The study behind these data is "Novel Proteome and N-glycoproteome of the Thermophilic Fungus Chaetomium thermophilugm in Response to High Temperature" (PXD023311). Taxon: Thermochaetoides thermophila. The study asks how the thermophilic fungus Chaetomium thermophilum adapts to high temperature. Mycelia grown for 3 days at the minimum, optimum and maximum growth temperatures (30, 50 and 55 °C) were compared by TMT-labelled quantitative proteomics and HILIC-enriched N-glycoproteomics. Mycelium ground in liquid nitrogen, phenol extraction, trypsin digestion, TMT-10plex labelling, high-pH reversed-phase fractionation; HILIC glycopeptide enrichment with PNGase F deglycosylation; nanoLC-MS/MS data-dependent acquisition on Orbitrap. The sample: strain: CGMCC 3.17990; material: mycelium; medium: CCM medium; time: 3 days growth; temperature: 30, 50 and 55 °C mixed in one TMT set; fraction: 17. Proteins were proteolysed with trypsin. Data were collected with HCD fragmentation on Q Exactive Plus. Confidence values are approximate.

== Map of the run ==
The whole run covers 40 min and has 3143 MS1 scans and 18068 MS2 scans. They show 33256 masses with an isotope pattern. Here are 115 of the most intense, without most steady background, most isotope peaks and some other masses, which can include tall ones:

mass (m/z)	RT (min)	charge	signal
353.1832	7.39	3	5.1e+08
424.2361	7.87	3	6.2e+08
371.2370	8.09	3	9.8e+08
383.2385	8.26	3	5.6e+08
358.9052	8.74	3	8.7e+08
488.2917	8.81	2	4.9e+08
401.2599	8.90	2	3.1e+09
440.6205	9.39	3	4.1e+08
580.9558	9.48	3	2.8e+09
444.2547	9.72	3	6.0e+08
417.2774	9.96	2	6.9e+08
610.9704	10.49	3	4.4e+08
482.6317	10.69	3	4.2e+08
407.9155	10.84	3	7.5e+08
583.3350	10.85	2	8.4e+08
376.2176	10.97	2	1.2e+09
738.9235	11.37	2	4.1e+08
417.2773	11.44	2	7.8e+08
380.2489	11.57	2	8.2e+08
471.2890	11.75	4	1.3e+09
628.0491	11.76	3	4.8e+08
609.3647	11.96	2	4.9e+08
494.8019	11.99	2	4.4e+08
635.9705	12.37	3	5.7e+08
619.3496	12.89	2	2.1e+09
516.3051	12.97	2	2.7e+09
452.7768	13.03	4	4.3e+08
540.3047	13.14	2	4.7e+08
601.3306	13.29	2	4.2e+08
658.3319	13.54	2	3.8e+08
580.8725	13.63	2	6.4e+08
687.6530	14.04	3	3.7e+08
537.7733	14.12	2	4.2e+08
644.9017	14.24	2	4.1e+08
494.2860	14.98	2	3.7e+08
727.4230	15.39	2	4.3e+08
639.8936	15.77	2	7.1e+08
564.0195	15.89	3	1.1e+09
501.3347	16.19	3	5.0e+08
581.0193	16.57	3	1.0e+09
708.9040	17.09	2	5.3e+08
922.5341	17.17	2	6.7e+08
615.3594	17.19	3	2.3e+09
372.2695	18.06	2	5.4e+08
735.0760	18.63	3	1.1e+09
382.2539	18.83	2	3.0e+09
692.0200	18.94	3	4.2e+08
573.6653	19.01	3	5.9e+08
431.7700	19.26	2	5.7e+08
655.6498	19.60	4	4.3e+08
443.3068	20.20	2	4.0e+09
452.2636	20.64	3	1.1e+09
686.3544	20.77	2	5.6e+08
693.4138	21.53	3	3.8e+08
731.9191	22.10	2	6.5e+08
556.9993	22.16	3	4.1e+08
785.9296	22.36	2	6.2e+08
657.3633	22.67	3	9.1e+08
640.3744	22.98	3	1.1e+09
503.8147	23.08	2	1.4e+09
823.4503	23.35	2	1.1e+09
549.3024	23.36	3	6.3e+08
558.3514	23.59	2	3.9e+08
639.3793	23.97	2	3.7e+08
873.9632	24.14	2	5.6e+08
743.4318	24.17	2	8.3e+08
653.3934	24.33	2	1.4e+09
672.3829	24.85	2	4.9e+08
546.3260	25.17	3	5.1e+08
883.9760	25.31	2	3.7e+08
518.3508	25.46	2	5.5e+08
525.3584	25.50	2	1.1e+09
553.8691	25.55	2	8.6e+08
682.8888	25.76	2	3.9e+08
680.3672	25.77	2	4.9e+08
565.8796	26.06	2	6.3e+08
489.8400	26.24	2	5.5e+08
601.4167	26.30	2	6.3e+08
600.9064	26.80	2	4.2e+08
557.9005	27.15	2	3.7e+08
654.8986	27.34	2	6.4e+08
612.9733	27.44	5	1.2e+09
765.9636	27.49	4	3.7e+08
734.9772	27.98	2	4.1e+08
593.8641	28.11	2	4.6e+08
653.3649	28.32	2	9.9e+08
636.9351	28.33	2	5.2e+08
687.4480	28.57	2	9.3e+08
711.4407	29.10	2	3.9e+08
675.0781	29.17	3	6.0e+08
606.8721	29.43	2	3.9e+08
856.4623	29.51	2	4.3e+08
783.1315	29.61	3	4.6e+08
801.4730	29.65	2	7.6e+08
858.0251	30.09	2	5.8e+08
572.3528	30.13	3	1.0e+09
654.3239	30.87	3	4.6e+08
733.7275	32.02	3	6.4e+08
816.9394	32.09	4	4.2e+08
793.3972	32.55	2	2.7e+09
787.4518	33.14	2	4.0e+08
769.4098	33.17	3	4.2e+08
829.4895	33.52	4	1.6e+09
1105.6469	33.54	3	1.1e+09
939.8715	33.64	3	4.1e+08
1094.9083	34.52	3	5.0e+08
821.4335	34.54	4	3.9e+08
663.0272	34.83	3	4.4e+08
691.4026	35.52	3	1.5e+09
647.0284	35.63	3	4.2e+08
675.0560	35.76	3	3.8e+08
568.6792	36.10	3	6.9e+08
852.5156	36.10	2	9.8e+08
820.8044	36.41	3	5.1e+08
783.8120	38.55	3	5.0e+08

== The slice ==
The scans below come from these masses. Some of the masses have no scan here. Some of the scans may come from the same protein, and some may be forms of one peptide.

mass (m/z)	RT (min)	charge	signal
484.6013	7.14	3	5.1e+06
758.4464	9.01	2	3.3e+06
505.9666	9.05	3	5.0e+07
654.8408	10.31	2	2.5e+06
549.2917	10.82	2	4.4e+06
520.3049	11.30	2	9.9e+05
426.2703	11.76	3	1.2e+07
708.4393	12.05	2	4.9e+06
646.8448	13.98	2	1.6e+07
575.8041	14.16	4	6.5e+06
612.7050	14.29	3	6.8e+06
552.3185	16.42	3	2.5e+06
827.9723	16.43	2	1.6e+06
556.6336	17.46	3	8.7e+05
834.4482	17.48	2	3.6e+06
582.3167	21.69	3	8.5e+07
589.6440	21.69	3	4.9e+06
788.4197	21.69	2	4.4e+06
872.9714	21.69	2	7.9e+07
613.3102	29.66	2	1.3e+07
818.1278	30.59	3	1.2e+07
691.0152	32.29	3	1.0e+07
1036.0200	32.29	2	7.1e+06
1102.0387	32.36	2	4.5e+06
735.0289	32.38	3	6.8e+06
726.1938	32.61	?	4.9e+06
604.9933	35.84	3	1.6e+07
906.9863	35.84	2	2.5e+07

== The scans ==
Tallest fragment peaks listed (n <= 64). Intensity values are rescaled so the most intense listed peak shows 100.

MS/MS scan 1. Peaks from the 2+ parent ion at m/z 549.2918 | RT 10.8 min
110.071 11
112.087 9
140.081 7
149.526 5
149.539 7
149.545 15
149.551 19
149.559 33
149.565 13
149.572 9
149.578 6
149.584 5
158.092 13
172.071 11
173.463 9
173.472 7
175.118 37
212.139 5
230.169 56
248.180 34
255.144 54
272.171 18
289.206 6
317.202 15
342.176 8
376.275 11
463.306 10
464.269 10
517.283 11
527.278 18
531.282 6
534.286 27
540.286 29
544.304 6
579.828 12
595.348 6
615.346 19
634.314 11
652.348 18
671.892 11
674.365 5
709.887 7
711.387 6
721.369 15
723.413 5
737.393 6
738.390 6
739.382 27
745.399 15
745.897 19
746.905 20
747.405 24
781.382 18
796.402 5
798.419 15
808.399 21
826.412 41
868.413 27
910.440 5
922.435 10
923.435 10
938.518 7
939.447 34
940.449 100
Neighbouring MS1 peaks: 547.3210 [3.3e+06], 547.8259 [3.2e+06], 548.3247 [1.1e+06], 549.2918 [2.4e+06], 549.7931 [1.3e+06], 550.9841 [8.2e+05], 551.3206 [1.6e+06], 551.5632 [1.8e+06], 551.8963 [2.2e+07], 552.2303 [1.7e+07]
Assignment: (tmt)-SFSTSSPR - high, 99%
Peak annotations: 112.087 = immonium R-NH3; 158.092 = y1-NH3; 175.118 = y1; 230.169 = tag ion; 255.144 = y2-NH3; 272.171 = y2; 289.206 = a1; 317.202 = b1; 342.176 = y3-NH3; 464.269 = b2; 540.286 = prec-H2O(2+); 634.314 = y6; 652.348 = b4; 711.387 = a5; 721.369 = b5-H2O; 739.382 = b5; 781.382 = y7; 798.419 = a6; 808.399 = b6-H2O; 826.412 = b6

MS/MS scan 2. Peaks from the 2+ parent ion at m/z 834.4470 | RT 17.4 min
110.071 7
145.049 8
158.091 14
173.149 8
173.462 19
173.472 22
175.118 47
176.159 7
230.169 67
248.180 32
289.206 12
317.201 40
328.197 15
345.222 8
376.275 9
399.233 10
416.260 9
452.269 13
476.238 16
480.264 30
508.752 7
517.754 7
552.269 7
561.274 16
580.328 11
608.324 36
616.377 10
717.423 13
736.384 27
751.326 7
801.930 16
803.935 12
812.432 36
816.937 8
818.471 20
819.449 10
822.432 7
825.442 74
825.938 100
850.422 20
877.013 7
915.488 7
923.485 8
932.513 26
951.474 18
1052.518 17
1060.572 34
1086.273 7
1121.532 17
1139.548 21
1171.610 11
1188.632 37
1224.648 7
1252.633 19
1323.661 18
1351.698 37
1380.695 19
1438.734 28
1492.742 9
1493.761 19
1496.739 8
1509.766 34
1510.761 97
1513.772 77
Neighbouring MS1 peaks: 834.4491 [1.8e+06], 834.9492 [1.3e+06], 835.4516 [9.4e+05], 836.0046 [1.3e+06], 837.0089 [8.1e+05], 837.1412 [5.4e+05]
Assignment: (tmt)-SYQQNTTSLAGLR - high, 99%
Peak annotations: 158.091 = y1-NH3; 175.118 = y1; 230.169 = tag ion; 289.206 = a1; 317.201 = b1; 328.197 = y3-NH3; 345.222 = y3; 399.233 = y4-NH3; 416.260 = y4; 452.269 = a2; 480.264 = b2; 580.328 = a3; 608.324 = b3; 616.377 = y6; 717.423 = y7; 736.384 = b4; 818.471 = y8; 822.432 = a5; 825.442 = prec-H2O(2+); 825.938 = prec-NH3(2+); 850.422 = b5; 915.488 = y9-NH3; 932.513 = y9; 951.474 = b6; 1052.518 = b7; 1060.572 = y10; 1121.532 = b8-H2O; 1139.548 = b8; 1171.610 = y11-NH3; 1188.632 = y11; 1252.633 = b9; 1323.661 = b10; 1351.698 = y12; 1380.695 = b11; 1493.761 = b12

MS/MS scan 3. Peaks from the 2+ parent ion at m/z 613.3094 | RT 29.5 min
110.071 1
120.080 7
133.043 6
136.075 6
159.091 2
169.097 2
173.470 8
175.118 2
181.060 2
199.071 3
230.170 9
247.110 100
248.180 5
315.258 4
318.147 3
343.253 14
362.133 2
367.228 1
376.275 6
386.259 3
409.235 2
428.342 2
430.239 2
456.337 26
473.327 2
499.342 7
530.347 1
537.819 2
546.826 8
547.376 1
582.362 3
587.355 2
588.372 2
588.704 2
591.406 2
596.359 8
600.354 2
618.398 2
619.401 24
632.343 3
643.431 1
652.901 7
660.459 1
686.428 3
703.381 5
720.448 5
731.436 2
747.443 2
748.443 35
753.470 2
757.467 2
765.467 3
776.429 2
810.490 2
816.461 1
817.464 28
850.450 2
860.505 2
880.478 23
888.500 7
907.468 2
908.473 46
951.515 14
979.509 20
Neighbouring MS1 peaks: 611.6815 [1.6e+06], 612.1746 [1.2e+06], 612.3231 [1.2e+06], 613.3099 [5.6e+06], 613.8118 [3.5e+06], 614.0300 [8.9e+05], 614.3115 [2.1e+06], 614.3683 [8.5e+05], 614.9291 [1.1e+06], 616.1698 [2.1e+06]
Assignment: no peptide assigned

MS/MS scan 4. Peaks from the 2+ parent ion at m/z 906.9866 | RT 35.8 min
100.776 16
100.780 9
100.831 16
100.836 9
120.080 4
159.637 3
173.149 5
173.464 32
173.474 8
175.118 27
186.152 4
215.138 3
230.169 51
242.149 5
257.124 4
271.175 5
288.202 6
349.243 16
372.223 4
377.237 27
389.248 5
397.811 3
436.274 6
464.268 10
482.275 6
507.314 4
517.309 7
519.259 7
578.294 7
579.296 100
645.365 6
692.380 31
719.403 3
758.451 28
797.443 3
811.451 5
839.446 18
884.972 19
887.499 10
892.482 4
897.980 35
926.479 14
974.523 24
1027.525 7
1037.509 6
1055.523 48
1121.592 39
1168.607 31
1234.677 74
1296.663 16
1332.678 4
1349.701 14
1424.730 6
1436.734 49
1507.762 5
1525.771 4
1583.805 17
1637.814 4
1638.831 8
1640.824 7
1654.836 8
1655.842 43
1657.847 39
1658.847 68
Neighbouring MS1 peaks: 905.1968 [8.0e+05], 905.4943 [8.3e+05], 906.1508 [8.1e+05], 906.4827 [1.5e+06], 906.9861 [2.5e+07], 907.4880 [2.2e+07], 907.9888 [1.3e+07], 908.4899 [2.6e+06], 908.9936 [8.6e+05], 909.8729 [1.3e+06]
Assignment: (tmt)-FSDIFSELQQTLR - high, 99%
Peak annotations: 120.080 = immonium F; 175.118 = y1; 215.138 = int(TL); 230.169 = tag ion; 242.149 = int(LQ); 257.124 = int(QQ); 271.175 = y2-NH3; 288.202 = y2; 349.243 = a1; 372.223 = y3-NH3; 377.237 = b1; 389.248 = y3; 436.274 = a2; 464.268 = b2; 517.309 = y4; 579.296 = b3; 645.365 = y5; 692.380 = b4; 758.451 = y6; 811.451 = a5; 839.446 = b5; 887.499 = y7; 897.980 = prec-H2O(2+); 926.479 = b6; 974.523 = y8; 1027.525 = a7; 1037.509 = b7-H2O; 1055.523 = b7; 1121.592 = y9; 1168.607 = b8; 1234.677 = y10; 1296.663 = b9; 1332.678 = y11-NH3; 1349.701 = y11; 1424.730 = b10; 1436.734 = y12; 1507.762 = b11-H2O; 1525.771 = b11

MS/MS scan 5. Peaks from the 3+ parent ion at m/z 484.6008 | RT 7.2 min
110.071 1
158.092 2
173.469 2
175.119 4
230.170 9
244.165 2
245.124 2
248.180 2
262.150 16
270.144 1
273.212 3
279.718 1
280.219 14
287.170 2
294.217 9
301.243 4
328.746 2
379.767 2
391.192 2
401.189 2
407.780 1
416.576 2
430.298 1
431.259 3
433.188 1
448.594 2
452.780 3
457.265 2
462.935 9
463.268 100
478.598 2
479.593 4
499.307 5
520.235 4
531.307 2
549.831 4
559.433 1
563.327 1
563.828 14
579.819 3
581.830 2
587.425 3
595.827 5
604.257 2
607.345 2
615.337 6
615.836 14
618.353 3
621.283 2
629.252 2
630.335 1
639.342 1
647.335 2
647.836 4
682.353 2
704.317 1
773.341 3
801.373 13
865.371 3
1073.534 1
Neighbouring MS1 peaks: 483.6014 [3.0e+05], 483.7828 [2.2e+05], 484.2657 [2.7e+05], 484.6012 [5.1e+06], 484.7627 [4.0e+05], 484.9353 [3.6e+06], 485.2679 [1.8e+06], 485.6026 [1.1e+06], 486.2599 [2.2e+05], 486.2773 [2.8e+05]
Assignment: (tmt)-K(tmt)PM(ox)TEESR - high, 99%
Peak annotations: 158.092 = y1-NH3; 175.119 = y1; 230.170 = tag ion; 245.124 = y2-NH3; 262.150 = y2; 294.217 = b1(2+); 391.192 = y3; 401.189 = y7-CH4SO(2+); 433.188 = y7(2+); 463.268 = prec-CH4SO(3+); 478.598 = prec-H2O(3+); 520.235 = y4; 531.307 = b5(2+); 559.433 = a1; 587.425 = b1; 595.827 = b6(2+); 604.257 = y5-NH3; 621.283 = y5; 630.335 = b7-H2O(2+); 639.342 = b7(2+); 704.317 = y6-CH4SO; 801.373 = y7-CH4SO; 865.371 = y7

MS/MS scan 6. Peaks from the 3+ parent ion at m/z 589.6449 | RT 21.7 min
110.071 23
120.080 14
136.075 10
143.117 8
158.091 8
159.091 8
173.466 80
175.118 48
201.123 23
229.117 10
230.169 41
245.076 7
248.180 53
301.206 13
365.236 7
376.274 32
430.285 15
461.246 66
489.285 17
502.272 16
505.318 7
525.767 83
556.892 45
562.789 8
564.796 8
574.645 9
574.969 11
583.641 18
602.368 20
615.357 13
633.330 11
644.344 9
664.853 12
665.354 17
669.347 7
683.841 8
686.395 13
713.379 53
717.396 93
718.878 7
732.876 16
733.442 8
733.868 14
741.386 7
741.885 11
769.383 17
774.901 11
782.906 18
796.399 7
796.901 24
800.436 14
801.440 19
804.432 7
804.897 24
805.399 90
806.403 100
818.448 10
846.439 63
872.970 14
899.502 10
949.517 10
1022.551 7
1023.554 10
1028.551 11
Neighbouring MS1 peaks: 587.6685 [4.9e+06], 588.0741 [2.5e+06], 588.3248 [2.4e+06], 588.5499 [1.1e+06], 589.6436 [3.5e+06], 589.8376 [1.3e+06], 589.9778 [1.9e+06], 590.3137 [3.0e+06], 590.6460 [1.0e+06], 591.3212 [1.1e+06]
Assignment: (tmt)-ATSLDEVNALAQQR with a sodium ion in place of a proton (+21.982 Da) (unlocalised) - fairly high, 90%
Peak annotations: 158.091 = y1-NH3; 175.118 = y1; 230.169 = tag ion; 301.206 = b1; 489.285 = b3; 502.272 = y4; 525.767 = y9(2+); 583.641 = prec-H2O(3+); 602.368 = b4; 615.357 = y5; 686.395 = y6; 717.396 = b5; 733.868 = y13(2+); 800.436 = y7; 899.502 = y8

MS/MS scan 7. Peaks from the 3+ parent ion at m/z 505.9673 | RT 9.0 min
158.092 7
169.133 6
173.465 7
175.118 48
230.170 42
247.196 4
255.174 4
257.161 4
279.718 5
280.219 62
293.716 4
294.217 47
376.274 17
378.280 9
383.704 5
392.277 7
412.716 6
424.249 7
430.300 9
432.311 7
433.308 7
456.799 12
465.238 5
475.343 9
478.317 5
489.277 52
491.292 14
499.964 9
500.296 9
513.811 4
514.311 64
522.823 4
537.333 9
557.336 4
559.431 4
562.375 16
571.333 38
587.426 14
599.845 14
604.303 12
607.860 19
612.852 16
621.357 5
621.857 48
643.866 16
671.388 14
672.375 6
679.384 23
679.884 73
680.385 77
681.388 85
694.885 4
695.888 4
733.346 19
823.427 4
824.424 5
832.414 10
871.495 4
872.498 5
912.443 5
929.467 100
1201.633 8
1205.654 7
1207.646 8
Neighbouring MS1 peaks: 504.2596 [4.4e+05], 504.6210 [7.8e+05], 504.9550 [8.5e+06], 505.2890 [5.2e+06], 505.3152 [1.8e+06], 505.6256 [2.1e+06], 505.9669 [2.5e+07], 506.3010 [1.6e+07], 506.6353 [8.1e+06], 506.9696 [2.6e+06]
Assignment: (tmt)-K(tmt)PVEDNTVR - high, 99%
Peak annotations: 158.092 = y1-NH3; 175.118 = y1; 230.170 = tag ion; 257.161 = y2-NH3; 294.217 = b1(2+); 392.277 = b3(2+); 456.799 = b4(2+); 465.238 = y8(2+); 489.277 = y4; 499.964 = prec-H2O(3+); 500.296 = prec-NH3(3+); 514.311 = b5(2+); 559.431 = a1; 571.333 = b6(2+); 587.426 = b1; 604.303 = y5; 612.852 = b7-H2O(2+); 621.857 = b7(2+); 671.388 = b8(2+); 733.346 = y6; 832.414 = y7; 912.443 = y8-NH3; 929.467 = y8

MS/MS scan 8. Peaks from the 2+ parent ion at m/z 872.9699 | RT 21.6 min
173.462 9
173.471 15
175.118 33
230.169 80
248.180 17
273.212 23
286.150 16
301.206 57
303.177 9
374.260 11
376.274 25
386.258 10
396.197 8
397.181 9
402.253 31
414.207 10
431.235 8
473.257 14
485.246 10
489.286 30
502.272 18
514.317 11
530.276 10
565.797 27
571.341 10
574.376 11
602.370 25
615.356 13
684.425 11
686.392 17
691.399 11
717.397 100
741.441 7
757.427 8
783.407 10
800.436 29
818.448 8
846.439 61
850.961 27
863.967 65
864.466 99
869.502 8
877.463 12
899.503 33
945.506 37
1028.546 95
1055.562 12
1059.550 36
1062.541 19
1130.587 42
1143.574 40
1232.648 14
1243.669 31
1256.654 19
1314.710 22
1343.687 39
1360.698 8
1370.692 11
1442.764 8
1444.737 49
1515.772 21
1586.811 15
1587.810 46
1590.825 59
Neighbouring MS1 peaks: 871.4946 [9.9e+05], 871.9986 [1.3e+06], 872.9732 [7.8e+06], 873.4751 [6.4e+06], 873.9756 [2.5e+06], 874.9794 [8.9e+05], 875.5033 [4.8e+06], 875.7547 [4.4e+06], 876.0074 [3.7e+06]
Against scan 6, the neutral mass is about 21.99 Da lighter. The peaks in common include that scan's b4, b5, y1, y4, y5, y6, y7 and y8.
Assignment: (tmt)-ATSLDEVNALAQQR - high, 99%
Peak annotations: 175.118 = y1; 230.169 = tag ion; 273.212 = a1; 286.150 = y2-NH3; 301.206 = b1; 303.177 = y2; 374.260 = a2; 402.253 = b2; 414.207 = y3-NH3; 431.235 = y3; 485.246 = y4-NH3; 489.286 = b3; 502.272 = y4; 574.376 = a4; 602.370 = b4; 615.356 = y5; 686.392 = y6; 717.397 = b5; 783.407 = y7-NH3; 800.436 = y7; 818.448 = a6; 846.439 = b6; 863.967 = prec-H2O(2+); 864.466 = prec-NH3(2+); 899.503 = y8; 945.506 = b7; 1028.546 = y9; 1059.550 = b8; 1130.587 = b9; 1143.574 = y10; 1243.669 = b10; 1256.654 = y11; 1314.710 = b11; 1343.687 = y12; 1442.764 = b12; 1444.737 = y13

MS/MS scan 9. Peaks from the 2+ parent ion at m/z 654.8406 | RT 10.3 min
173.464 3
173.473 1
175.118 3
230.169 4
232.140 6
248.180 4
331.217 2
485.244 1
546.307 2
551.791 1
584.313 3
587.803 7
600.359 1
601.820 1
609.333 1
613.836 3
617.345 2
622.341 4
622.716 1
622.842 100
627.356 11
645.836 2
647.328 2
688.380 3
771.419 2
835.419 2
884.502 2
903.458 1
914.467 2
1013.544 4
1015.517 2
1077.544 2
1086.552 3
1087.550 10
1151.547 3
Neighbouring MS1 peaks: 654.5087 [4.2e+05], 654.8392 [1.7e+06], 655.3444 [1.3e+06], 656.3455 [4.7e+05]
Assignment: (tmt)-TSQAAM(ox)LEGR - fairly high, 90%
Peak annotations: 175.118 = y1; 230.169 = tag ion; 232.140 = y2; 331.217 = b1; 546.307 = b3; 617.345 = b4; 622.842 = prec-CH4SO(2+); 645.836 = prec-H2O(2+); 688.380 = b5; 771.419 = b6-CH4SO; 835.419 = b6; 884.502 = b7-CH4SO; 914.467 = y9-CH4SO; 1013.544 = b8-CH4SO; 1077.544 = b8

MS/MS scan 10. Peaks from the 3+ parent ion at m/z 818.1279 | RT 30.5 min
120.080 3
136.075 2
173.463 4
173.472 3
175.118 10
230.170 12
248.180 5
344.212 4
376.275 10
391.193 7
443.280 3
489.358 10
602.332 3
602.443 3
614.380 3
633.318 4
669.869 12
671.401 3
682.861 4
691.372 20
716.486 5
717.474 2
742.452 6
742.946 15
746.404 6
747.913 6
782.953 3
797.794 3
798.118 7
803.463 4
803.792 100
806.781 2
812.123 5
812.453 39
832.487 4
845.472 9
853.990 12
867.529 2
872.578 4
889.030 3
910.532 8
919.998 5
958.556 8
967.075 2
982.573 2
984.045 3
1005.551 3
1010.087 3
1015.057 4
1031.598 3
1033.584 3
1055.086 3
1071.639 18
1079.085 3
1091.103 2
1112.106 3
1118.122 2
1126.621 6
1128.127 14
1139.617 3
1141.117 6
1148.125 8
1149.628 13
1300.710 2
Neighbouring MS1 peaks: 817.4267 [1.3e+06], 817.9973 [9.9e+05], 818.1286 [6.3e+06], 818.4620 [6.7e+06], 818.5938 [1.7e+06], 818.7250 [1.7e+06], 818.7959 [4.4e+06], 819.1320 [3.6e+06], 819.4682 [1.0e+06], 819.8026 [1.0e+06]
Assignment: not identified

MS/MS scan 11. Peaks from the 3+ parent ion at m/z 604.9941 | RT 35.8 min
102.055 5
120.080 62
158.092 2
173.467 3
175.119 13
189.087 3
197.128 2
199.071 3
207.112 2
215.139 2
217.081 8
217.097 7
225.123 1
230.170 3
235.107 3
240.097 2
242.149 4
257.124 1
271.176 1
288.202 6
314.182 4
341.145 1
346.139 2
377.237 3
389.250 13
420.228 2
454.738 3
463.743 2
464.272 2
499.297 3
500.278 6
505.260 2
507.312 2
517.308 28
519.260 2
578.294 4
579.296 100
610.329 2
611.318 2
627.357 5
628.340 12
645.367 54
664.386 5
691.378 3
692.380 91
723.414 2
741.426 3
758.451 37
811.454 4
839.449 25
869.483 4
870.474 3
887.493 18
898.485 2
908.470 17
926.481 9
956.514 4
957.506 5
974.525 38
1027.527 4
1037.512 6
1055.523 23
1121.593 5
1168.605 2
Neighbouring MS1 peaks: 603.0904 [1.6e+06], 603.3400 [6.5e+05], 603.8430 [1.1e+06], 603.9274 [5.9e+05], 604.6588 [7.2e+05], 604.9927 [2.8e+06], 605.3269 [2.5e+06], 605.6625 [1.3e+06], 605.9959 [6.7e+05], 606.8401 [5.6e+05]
The same neutral mass as scan 4, at another charge and at about the same time. Recurring here: that scan's y2, y3, y4, y5, y6, y7, y8 and y9.
Assignment: (tmt)-FSDIFSELQQTLR - high, 99%
Peak annotations: 102.055 = immonium E; 120.080 = immonium F; 158.092 = y1-NH3; 175.119 = y1; 189.087 = int(SE-CO); 197.128 = int(TL-H2O); 199.071 = int(SE-H2O); 207.112 = int(FS-CO); 215.139 = int(TL); 217.081 = int(SE); 217.097 = int(FS-H2O); 230.170 = tag ion; 235.107 = int(FS); 242.149 = int(LQ); 257.124 = int(QQ); 271.176 = y2-NH3; 288.202 = y2; 314.182 = y5-H2O(2+); 377.237 = b1; 389.250 = y3; 464.272 = b2; 499.297 = y4-H2O; 500.278 = y4-NH3; 517.308 = y4; 579.296 = b3; 627.357 = y5-H2O; 628.340 = y5-NH3; 645.367 = y5; 664.386 = a4; 692.380 = b4; 741.426 = y6-NH3; 758.451 = y6; 811.454 = a5; 839.449 = b5; 869.483 = y7-H2O; 870.474 = y7-NH3; 887.493 = y7; 898.485 = a6; 908.470 = b6-H2O; 926.481 = b6; 956.514 = y8-H2O; 957.506 = y8-NH3; 974.525 = y8; 1027.527 = a7; 1037.512 = b7-H2O; 1055.523 = b7; 1121.593 = y9; 1168.605 = b8

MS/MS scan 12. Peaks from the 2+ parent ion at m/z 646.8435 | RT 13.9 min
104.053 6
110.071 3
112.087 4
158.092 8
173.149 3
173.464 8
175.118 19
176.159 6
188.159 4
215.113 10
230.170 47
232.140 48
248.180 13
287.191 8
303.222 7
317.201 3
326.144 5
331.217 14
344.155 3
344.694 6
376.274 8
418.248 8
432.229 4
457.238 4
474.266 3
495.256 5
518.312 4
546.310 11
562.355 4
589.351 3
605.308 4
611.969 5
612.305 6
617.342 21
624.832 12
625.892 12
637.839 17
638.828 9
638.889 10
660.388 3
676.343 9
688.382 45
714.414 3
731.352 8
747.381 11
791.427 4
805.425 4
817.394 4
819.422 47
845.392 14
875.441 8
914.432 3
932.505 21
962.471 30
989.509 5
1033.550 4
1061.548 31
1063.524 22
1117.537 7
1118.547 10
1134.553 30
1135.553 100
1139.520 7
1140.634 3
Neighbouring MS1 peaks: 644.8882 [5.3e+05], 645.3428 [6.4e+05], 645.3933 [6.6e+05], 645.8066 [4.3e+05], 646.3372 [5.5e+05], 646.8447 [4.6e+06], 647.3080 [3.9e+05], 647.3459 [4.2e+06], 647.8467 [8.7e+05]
Compared with scan 9, the neutral mass is about 15.99 Da lighter. Recurring here: scan 9's b1, b3, b4, b5, y1 and y2. Shifted by that mass: scan 9's b6 to 819.422, b8 to 1061.548.
Assignment: (tmt)-TSQAAMLEGR - high, 99%
Peak annotations: 104.053 = immonium M; 112.087 = immonium R-NH3; 158.092 = y1-NH3; 175.118 = y1; 215.113 = y2-NH3; 230.170 = tag ion; 232.140 = y2; 303.222 = a1; 331.217 = b1; 344.155 = y3-NH3; 418.248 = b2; 457.238 = y4-NH3; 474.266 = y4; 518.312 = a3; 546.310 = b3; 589.351 = a4; 605.308 = y5; 617.342 = b4; 637.839 = prec-H2O(2+); 660.388 = a5; 676.343 = y6; 688.382 = b5; 747.381 = y7; 791.427 = a6; 819.422 = b6; 875.441 = y8; 932.505 = b7; 962.471 = y9; 1033.550 = a8; 1061.548 = b8

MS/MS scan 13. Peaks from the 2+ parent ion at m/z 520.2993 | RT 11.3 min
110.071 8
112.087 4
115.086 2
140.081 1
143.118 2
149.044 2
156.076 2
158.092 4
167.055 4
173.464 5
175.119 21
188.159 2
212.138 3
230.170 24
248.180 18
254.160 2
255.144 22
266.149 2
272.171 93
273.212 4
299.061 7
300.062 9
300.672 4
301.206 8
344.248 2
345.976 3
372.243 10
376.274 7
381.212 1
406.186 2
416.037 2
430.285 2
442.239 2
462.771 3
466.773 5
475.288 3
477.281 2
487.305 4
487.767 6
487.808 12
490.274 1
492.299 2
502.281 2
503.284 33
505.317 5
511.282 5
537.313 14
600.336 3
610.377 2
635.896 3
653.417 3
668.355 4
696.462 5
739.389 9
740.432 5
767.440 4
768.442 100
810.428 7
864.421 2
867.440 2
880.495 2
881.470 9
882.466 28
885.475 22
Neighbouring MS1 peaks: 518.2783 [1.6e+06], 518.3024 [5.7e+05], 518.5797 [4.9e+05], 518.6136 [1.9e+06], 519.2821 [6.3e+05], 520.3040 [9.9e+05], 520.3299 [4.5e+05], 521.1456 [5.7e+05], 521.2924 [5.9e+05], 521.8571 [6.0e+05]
Assignment: (tmt)-AAMPPAPR - high, 99%
Peak annotations: 112.087 = immonium R-NH3; 158.092 = y1-NH3; 175.119 = y1; 230.170 = tag ion; 254.160 = y2-H2O; 255.144 = y2-NH3; 266.149 = int(PPA); 272.171 = y2; 273.212 = a1; 301.206 = b1; 344.248 = a2; 372.243 = b2; 475.288 = a3; 503.284 = b3; 537.313 = y5; 600.336 = b4; 668.355 = y6; 739.389 = y7

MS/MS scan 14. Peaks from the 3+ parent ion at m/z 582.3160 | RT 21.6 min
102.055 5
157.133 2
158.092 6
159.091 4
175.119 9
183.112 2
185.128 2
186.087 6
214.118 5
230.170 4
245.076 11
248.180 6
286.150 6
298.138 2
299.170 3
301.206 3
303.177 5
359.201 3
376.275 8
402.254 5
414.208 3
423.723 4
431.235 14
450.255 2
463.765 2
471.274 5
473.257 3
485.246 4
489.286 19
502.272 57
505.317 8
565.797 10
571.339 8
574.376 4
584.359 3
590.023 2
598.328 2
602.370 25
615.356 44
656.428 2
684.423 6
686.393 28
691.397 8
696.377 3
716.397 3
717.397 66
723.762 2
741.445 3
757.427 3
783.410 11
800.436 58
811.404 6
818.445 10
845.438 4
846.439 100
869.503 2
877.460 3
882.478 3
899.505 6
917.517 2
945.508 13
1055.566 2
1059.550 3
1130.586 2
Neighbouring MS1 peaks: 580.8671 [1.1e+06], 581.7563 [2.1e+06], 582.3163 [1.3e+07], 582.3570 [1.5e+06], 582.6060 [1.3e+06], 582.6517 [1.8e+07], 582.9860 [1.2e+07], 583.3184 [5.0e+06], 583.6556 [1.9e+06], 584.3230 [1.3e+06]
The same neutral mass as scan 8, at another charge and at about the same time. Recurring here: that scan's y1, y2, y3, y4, y5, y6, y7 and y8.
Assignment: (tmt)-ATSLDEVNALAQQR - high, 99%
Peak annotations: 102.055 = immonium E; 157.133 = int(AL-CO); 158.092 = y1-NH3; 175.119 = y1; 185.128 = int(AL); 186.087 = int(NA); 214.118 = int(VN); 230.170 = tag ion; 245.076 = int(DE); 286.150 = y2-NH3; 299.170 = int(NAL); 301.206 = b1; 303.177 = y2; 402.254 = b2; 414.208 = y3-NH3; 431.235 = y3; 450.255 = y8(2+); 471.274 = b3-H2O; 485.246 = y4-NH3; 489.286 = b3; 502.272 = y4; 574.376 = a4; 584.359 = b4-H2O; 598.328 = y5-NH3; 602.370 = b4; 615.356 = y5; 686.393 = y6; 717.397 = b5; 783.410 = y7-NH3; 800.436 = y7; 818.445 = a6; 846.439 = b6; 882.478 = y8-NH3; 899.505 = y8; 917.517 = a7; 945.508 = b7; 1059.550 = b8; 1130.586 = b9

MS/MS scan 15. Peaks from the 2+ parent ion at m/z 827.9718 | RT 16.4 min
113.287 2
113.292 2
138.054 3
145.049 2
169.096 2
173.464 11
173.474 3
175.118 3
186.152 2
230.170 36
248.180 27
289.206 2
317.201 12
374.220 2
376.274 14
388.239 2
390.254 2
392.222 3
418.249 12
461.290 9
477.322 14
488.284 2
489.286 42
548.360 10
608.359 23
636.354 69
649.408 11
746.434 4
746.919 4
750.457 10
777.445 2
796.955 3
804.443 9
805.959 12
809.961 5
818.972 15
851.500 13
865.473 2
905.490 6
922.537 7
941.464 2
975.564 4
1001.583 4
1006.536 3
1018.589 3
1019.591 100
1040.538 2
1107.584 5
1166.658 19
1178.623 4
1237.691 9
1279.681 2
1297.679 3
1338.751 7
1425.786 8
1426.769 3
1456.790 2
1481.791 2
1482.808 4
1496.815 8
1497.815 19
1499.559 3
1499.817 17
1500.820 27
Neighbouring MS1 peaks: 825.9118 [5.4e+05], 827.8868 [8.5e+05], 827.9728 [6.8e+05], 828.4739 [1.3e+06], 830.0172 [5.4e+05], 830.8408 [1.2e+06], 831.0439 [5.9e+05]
Assignment: (tmt)-STAFPATTTATK(tmt) - high, 99%
Peak annotations: 169.096 = int(PA); 230.170 = tag ion; 289.206 = a1; 317.201 = b1; 376.274 = y1; 390.254 = a2; 418.249 = b2; 461.290 = a3; 477.322 = y2; 489.286 = b3; 548.360 = y3; 608.359 = a4; 636.354 = b4; 649.408 = y4; 750.457 = y5; 804.443 = b6; 818.972 = prec-H2O(2+); 851.500 = y6; 905.490 = b7; 922.537 = y7; 1001.583 = y8-H2O; 1006.536 = b8; 1019.591 = y8; 1107.584 = b9; 1166.658 = y9; 1178.623 = b10; 1237.691 = y10; 1279.681 = b11; 1338.751 = y11

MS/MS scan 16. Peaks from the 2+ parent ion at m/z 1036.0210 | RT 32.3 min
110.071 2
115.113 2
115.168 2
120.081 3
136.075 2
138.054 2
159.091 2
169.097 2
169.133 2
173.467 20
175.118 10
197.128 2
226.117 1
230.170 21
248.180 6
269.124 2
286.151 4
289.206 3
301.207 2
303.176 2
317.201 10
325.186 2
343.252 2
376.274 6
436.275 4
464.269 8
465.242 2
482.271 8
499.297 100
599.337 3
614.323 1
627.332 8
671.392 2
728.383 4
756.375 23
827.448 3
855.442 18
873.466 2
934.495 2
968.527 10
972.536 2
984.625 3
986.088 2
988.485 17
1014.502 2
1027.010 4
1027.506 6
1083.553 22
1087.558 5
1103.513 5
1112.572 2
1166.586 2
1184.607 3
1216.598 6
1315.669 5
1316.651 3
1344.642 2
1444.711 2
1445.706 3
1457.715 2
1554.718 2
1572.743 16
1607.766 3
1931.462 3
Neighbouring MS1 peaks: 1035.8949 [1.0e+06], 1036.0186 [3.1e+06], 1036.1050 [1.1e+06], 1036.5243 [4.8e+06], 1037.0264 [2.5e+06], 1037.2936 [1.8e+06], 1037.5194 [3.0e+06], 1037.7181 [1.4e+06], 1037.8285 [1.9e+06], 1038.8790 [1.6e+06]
Assignment: (tmt)-SFYEVLDTC(cam)LDPVQR - high, 99%
Peak annotations: 120.081 = immonium F; 136.075 = immonium Y; 169.133 = int(PV-CO); 175.118 = y1; 197.128 = int(PV); 230.170 = tag ion; 286.151 = y2-NH3; 289.206 = a1; 303.176 = y2; 317.201 = b1; 325.186 = int(PVQ); 436.275 = a2; 464.269 = b2; 482.271 = y4-NH3; 499.297 = y4; 599.337 = a3; 614.323 = y5; 627.332 = b3; 728.383 = a4; 756.375 = b4; 827.448 = a5; 855.442 = b5; 968.527 = b6; 988.485 = y8; 1027.010 = prec-H2O(2+); 1027.506 = prec-NH3(2+); 1083.553 = b7; 1103.513 = y9; 1166.586 = b8-H2O; 1184.607 = b8; 1216.598 = y10; 1315.669 = y11; 1344.642 = b9; 1444.711 = y12; 1445.706 = y12 13C; 1457.715 = b10; 1554.718 = b11-H2O; 1572.743 = b11; 1607.766 = y13

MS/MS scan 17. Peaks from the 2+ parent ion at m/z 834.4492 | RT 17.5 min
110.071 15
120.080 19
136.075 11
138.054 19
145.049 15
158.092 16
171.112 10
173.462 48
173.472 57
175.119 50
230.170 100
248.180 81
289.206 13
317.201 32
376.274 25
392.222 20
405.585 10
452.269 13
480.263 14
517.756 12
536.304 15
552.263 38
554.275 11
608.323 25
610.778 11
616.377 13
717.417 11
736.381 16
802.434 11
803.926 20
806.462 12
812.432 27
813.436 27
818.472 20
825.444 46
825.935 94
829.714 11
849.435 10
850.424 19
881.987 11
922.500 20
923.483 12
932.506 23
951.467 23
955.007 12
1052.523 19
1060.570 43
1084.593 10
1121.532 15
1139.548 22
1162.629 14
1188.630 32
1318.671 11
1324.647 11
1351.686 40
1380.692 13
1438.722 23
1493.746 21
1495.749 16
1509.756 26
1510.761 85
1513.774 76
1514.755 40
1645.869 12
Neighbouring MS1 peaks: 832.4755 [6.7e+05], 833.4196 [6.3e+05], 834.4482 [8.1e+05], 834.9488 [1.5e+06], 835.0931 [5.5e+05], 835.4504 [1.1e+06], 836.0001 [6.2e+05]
Same precursor as scan 2 and at about the same time. Shared peaks include scan 2's y1, y6, y7, y8, y9, y10, y11 and y12.
Assignment: (tmt)-SYQQNTTSLAGLR - high, 99%
Peak annotations: 136.075 = immonium Y; 158.092 = y1-NH3; 175.119 = y1; 230.170 = tag ion; 289.206 = a1; 317.201 = b1; 452.269 = a2; 480.263 = b2; 608.323 = b3; 616.377 = y6; 717.417 = y7; 736.381 = b4; 818.472 = y8; 825.444 = prec-H2O(2+); 825.935 = prec-NH3(2+); 850.424 = b5; 932.506 = y9; 951.467 = b6; 1052.523 = b7; 1060.570 = y10; 1121.532 = b8-H2O; 1139.548 = b8; 1188.630 = y11; 1351.686 = y12; 1380.692 = b11

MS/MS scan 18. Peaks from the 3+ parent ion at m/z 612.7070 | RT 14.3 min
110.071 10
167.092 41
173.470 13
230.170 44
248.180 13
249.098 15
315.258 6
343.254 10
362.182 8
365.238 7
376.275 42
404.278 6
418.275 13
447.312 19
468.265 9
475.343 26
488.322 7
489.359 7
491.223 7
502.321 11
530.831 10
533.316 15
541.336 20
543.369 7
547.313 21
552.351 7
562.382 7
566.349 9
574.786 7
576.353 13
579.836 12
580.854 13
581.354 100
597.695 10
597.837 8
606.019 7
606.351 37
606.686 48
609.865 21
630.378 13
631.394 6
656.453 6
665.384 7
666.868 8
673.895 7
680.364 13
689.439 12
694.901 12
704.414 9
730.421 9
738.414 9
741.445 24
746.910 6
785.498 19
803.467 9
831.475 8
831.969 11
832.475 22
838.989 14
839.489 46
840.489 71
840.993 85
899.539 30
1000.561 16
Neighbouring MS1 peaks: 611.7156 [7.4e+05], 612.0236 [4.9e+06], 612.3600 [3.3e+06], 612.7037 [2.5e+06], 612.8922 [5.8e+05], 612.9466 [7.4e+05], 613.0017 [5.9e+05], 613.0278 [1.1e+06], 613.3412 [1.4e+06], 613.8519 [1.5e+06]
Assignment: (tmt)-FK(tmt)TPAGAQEAK(tmt) with an M+1 precursor - high, 99%
Peak annotations: 230.170 = tag ion; 376.275 = y1; 418.275 = b3(2+); 447.312 = y2; 502.321 = b5(2+); 530.831 = b6(2+); 566.349 = b7(2+); 576.353 = y3; 630.378 = b8(2+); 694.901 = b9(2+); 704.414 = y4; 730.421 = b10(2+); 832.475 = y6; 1000.561 = y8

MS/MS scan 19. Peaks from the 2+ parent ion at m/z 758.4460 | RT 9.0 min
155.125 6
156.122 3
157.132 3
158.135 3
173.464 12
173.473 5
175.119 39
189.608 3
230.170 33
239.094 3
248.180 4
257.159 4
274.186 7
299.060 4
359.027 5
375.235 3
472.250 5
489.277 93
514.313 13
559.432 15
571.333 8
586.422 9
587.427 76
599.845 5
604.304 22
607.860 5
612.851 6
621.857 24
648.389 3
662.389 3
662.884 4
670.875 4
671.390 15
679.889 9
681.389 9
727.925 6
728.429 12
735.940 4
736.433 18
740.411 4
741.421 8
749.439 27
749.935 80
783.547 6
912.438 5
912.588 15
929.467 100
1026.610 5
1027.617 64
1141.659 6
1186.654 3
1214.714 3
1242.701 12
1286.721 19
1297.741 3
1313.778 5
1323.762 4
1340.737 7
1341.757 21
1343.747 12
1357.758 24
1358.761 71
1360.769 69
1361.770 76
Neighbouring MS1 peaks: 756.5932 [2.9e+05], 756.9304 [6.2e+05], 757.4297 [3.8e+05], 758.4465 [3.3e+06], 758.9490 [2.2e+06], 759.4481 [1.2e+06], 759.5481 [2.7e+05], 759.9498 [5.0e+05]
Same neutral mass as scan 7, in a different charge state and at about the same time. Recurring here: that scan's b5(2+), b6(2+), b7(2+), b8(2+), y1, y4, y5 and y8.
Assignment: (tmt)-K(tmt)PVEDNTVR - high, 99%
Peak annotations: 175.119 = y1; 230.170 = tag ion; 257.159 = y2-NH3; 274.186 = y2; 375.235 = y3; 472.250 = y4-NH3; 489.277 = y4; 514.313 = b5(2+); 559.432 = a1; 571.333 = b6(2+); 587.427 = b1; 604.304 = y5; 612.851 = b7-H2O(2+); 621.857 = b7(2+); 662.389 = b8-H2O(2+); 662.884 = b8-NH3(2+); 671.390 = b8(2+); 749.439 = prec-H2O(2+); 749.935 = prec-NH3(2+); 783.547 = b3; 912.438 = y8-NH3; 912.588 = b4; 929.467 = y8; 1027.617 = b5; 1141.659 = b6; 1214.714 = a7; 1242.701 = b7; 1323.762 = b8-H2O

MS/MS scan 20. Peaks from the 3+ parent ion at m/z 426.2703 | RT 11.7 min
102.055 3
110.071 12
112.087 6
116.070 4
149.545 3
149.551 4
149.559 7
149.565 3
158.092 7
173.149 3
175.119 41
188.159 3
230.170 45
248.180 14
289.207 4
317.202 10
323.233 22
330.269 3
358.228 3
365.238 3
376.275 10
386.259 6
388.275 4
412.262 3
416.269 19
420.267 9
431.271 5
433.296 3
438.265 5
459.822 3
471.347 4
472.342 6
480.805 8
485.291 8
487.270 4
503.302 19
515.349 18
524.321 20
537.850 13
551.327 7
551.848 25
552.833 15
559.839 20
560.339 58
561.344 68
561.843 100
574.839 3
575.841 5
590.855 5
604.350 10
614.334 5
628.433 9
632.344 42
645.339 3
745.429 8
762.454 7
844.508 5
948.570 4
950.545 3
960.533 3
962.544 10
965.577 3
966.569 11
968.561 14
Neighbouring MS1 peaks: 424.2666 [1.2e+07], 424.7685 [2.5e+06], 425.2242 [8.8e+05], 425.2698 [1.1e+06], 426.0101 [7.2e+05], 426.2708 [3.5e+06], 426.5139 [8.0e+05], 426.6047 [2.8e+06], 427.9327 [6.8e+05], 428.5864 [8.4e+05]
Assignment: (tmt)-SVSELK(tmt)R - high, 99%
Peak annotations: 102.055 = immonium E; 112.087 = immonium R-NH3; 158.092 = y1-NH3; 175.119 = y1; 230.170 = tag ion; 289.207 = a1; 317.202 = b1; 323.233 = y3(2+); 388.275 = a2; 416.269 = b2; 420.267 = prec-H2O(3+); 431.271 = y5(2+); 480.805 = y6(2+); 485.291 = b3-H2O; 503.302 = b3; 515.349 = y2-NH3; 551.848 = b6(2+); 604.350 = a4; 614.334 = b4-H2O; 628.433 = y3-NH3; 632.344 = b4; 745.429 = b5; 844.508 = y5-NH3

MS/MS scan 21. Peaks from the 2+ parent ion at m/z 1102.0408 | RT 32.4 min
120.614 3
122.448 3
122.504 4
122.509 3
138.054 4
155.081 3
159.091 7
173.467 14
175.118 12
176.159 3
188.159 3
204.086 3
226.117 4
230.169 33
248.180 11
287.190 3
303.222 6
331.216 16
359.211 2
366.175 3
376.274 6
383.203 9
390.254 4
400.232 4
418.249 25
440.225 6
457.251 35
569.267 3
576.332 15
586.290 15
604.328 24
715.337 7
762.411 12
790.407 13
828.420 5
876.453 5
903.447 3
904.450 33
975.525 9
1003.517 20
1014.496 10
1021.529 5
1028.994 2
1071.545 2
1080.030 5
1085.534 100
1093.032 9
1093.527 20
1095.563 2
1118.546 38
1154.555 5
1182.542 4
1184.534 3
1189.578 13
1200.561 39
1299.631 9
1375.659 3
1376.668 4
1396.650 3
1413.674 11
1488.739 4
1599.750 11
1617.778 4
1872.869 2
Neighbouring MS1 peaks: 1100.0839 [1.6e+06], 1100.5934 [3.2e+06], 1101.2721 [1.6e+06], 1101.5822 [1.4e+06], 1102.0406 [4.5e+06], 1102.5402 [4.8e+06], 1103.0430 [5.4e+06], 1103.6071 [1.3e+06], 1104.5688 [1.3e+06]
Assignment: (tmt)-TSWWNVN(deam)AWIEEGPQR - high, 99%
Peak annotations: 155.081 = int(GP); 159.091 = immonium W; 175.118 = y1; 226.117 = int(PQ); 230.169 = tag ion; 303.222 = a1; 331.216 = b1; 383.203 = y3-NH3; 390.254 = a2; 400.232 = y3; 418.249 = b2; 440.225 = y4-NH3; 457.251 = y4; 569.267 = y5-NH3; 576.332 = a3; 586.290 = y5; 604.328 = b3; 715.337 = y6; 762.411 = a4; 790.407 = b4; 828.420 = y7; 876.453 = a5; 904.450 = b5; 975.525 = a6; 1003.517 = b6; 1014.496 = y8; 1085.534 = y9; 1093.032 = prec-H2O(2+); 1093.527 = prec-NH3(2+); 1118.546 = b7; 1182.542 = y10-H2O; 1189.578 = b8; 1200.561 = y10; 1299.631 = y11; 1375.659 = b9; 1376.668 = b9 13C; 1396.650 = y12-NH3; 1413.674 = y12; 1488.739 = b10; 1599.750 = y13; 1617.778 = b11; 1872.869 = y15

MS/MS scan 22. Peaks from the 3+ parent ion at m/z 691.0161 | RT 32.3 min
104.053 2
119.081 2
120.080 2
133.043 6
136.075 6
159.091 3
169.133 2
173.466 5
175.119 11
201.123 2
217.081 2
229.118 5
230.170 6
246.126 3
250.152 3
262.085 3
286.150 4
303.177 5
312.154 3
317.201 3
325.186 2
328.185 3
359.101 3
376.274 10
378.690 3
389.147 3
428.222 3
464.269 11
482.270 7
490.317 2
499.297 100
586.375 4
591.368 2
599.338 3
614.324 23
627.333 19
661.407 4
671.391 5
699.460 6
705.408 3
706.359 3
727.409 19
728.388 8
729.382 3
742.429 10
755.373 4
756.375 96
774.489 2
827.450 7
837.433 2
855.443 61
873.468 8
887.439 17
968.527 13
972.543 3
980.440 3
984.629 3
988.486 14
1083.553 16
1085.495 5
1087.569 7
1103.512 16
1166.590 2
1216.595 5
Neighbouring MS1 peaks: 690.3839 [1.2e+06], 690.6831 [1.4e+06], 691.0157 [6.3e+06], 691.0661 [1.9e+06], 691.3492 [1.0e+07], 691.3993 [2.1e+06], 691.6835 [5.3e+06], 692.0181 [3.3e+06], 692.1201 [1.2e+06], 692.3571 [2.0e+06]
The same neutral mass as scan 16, at another charge and at about the same time. The peaks in common include that scan's b7, y1, y2, y4, y5, y8, y9 and y10.
Assignment: (tmt)-SFYEVLDTC(cam)LDPVQR - high, 99%
Peak annotations: 120.080 = immonium F; 133.043 = immonium C(cam); 136.075 = immonium Y; 175.119 = y1; 201.123 = int(EV-CO); 217.081 = int(DT); 229.118 = int(EV); 230.170 = tag ion; 250.152 = y4(2+); 262.085 = int(TC(cam)); 286.150 = y2-NH3; 303.177 = y2; 312.154 = int(DPV); 317.201 = b1; 325.186 = int(PVQ); 328.185 = int(VLD); 389.147 = int(C(cam)LD); 464.269 = b2; 482.270 = y4-NH3; 499.297 = y4; 599.338 = a3; 614.324 = y5; 627.333 = b3; 727.409 = y6; 756.375 = b4; 827.450 = a5; 837.433 = b5-H2O; 855.443 = b5; 887.439 = y7; 968.527 = b6; 988.486 = y8; 1083.553 = b7; 1085.495 = y9-H2O; 1103.512 = y9; 1166.590 = b8-H2O; 1216.595 = y10

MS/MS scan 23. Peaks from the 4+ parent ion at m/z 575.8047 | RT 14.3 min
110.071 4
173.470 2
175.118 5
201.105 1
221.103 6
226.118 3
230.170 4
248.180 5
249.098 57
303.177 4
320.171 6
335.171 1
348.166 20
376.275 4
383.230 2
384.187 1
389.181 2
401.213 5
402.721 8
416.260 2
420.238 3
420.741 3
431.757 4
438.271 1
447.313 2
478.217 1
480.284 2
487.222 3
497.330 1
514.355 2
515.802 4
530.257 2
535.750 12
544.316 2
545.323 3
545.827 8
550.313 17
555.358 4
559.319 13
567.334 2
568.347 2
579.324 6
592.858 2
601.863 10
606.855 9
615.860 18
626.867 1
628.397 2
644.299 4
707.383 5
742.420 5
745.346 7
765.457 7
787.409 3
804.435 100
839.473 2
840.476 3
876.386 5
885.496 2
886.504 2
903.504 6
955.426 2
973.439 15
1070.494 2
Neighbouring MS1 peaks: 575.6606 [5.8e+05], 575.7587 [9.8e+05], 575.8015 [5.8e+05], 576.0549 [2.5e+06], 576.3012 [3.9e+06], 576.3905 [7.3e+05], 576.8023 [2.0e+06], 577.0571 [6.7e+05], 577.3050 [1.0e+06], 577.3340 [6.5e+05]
Assignment: (tmt)-RIEHPPASLPPMTNEPER - high, 99%
Peak annotations: 110.071 = immonium H; 175.118 = y1; 230.170 = tag ion; 383.230 = b4(2+); 384.187 = y3-NH3; 401.213 = y3; 431.757 = b5(2+); 478.217 = y8-H2O(2+); 480.284 = b6(2+); 487.222 = y8(2+); 515.802 = b7(2+); 530.257 = y4; 535.750 = y9(2+); 550.313 = b8-H2O(2+); 559.319 = b8(2+); 606.855 = b9-H2O(2+); 615.860 = b9(2+); 628.397 = b3; 644.299 = y5; 745.346 = y6; 765.457 = b4; 876.386 = y7; 955.426 = y8-H2O; 973.439 = y8; 1070.494 = y9

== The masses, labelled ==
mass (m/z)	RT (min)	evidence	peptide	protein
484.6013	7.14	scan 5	(tmt)-K(tmt)PM(ox)TEESR	Uncharacterized protein (G0RXW2)
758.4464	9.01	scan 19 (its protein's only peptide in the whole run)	(tmt)-K(tmt)PVEDNTVR	ADK1 (rests on one peptide)
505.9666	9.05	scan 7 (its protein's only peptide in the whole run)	(tmt)-K(tmt)PVEDNTVR	ADK1 (rests on one peptide)
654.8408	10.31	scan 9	(tmt)-TSQAAM(ox)LEGR	O-methyltransferase-like protein (G0S8Q5)
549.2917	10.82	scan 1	(tmt)-SFSTSSPR	Single-stranded DNA-binding protein (G0S604)
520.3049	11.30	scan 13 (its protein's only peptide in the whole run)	(tmt)-AAMPPAPR	Serine/threonine-protein kinase BUR1 (G0S7H0) (rests on one peptide)
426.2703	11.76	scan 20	(tmt)-SVSELK(tmt)R	Phospho-2-dehydro-3-deoxyheptonate aldolase (G0SCY7)
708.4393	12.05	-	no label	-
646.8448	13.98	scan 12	(tmt)-TSQAAMLEGR	O-methyltransferase-like protein (G0S8Q5)
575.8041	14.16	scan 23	(tmt)-RIEHPPASLPPMTNEPER	Uncharacterized protein (G0RXW2)
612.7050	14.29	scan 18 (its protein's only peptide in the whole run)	(tmt)-FK(tmt)TPAGAQEAK(tmt) with an M+1 precursor	Putative RNA binding protein (G0S1T3) (rests on one peptide)
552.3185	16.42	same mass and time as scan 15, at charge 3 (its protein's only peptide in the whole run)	(tmt)-STAFPATTTATK(tmt)	Putative RNA binding protein (G0S1T3) (rests on one peptide)
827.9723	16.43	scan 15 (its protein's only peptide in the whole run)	(tmt)-STAFPATTTATK(tmt)	Putative RNA binding protein (G0S1T3) (rests on one peptide)
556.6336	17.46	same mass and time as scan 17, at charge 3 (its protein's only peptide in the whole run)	(tmt)-SYQQNTTSLAGLR	Uncharacterized protein (G0S9F7) (rests on one peptide)
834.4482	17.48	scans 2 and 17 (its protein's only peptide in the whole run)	(tmt)-SYQQNTTSLAGLR	Uncharacterized protein (G0S9F7) (rests on one peptide)
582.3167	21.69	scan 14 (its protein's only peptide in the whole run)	(tmt)-ATSLDEVNALAQQR	ADI1 (rests on one peptide)
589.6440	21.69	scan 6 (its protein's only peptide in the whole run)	(tmt)-ATSLDEVNALAQQR with a sodium ion in place of a proton (+21.982 Da); the site is not settled	ADI1 (rests on one peptide)
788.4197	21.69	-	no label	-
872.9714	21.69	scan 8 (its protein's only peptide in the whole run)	(tmt)-ATSLDEVNALAQQR	ADI1 (rests on one peptide)
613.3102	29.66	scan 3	no label	-
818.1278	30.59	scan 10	no label	-
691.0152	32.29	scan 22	(tmt)-SFYEVLDTC(cam)LDPVQR	O-methyltransferase-like protein (G0S8Q5)
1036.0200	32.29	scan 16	(tmt)-SFYEVLDTC(cam)LDPVQR	O-methyltransferase-like protein (G0S8Q5)
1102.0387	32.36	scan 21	(tmt)-TSWWNVN(deam)AWIEEGPQR	Single-stranded DNA-binding protein (G0S604)
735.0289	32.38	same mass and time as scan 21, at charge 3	(tmt)-TSWWNVN(deam)AWIEEGPQR	Single-stranded DNA-binding protein (G0S604)
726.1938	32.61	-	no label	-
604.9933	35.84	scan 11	(tmt)-FSDIFSELQQTLR	Phospho-2-dehydro-3-deoxyheptonate aldolase (G0SCY7)
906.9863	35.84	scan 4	(tmt)-FSDIFSELQQTLR	Phospho-2-dehydro-3-deoxyheptonate aldolase (G0SCY7)

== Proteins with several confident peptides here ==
- Scans 1 and 21: 2 peptides of Single-stranded DNA-binding protein (CTHT_0025560, G0S604, Chaetomium thermophilum). These scans cover residues 18-25 and 68-83 of its 149 residues.
- Scans 4, 11 and 20: 2 peptides of Phospho-2-dehydro-3-deoxyheptonate aldolase (CTHT_0058840, G0SCY7, Chaetomium thermophilum). These scans cover residues 42-48 and 385-397 of its 471 residues.
- Scans 5 and 23: 2 peptides of Uncharacterized protein (CTHT_0004500, G0RXW2, Chaetomium thermophilum). These scans cover residues 692-699 and 820-837 of its 896 residues.
- Scans 9, 12, 16 and 22: 2 peptides of O-methyltransferase-like protein (CTHT_0039970, G0S8Q5, Chaetomium thermophilum). These scans cover residues 179-193 and 386-395 of its 400 residues.
- Scans 15 and 18: 2 peptides of Putative RNA binding protein (CTHT_0014730, G0S1T3, Chaetomium thermophilum). These scans cover residues 60-71 and 177-187 of its 586 residues.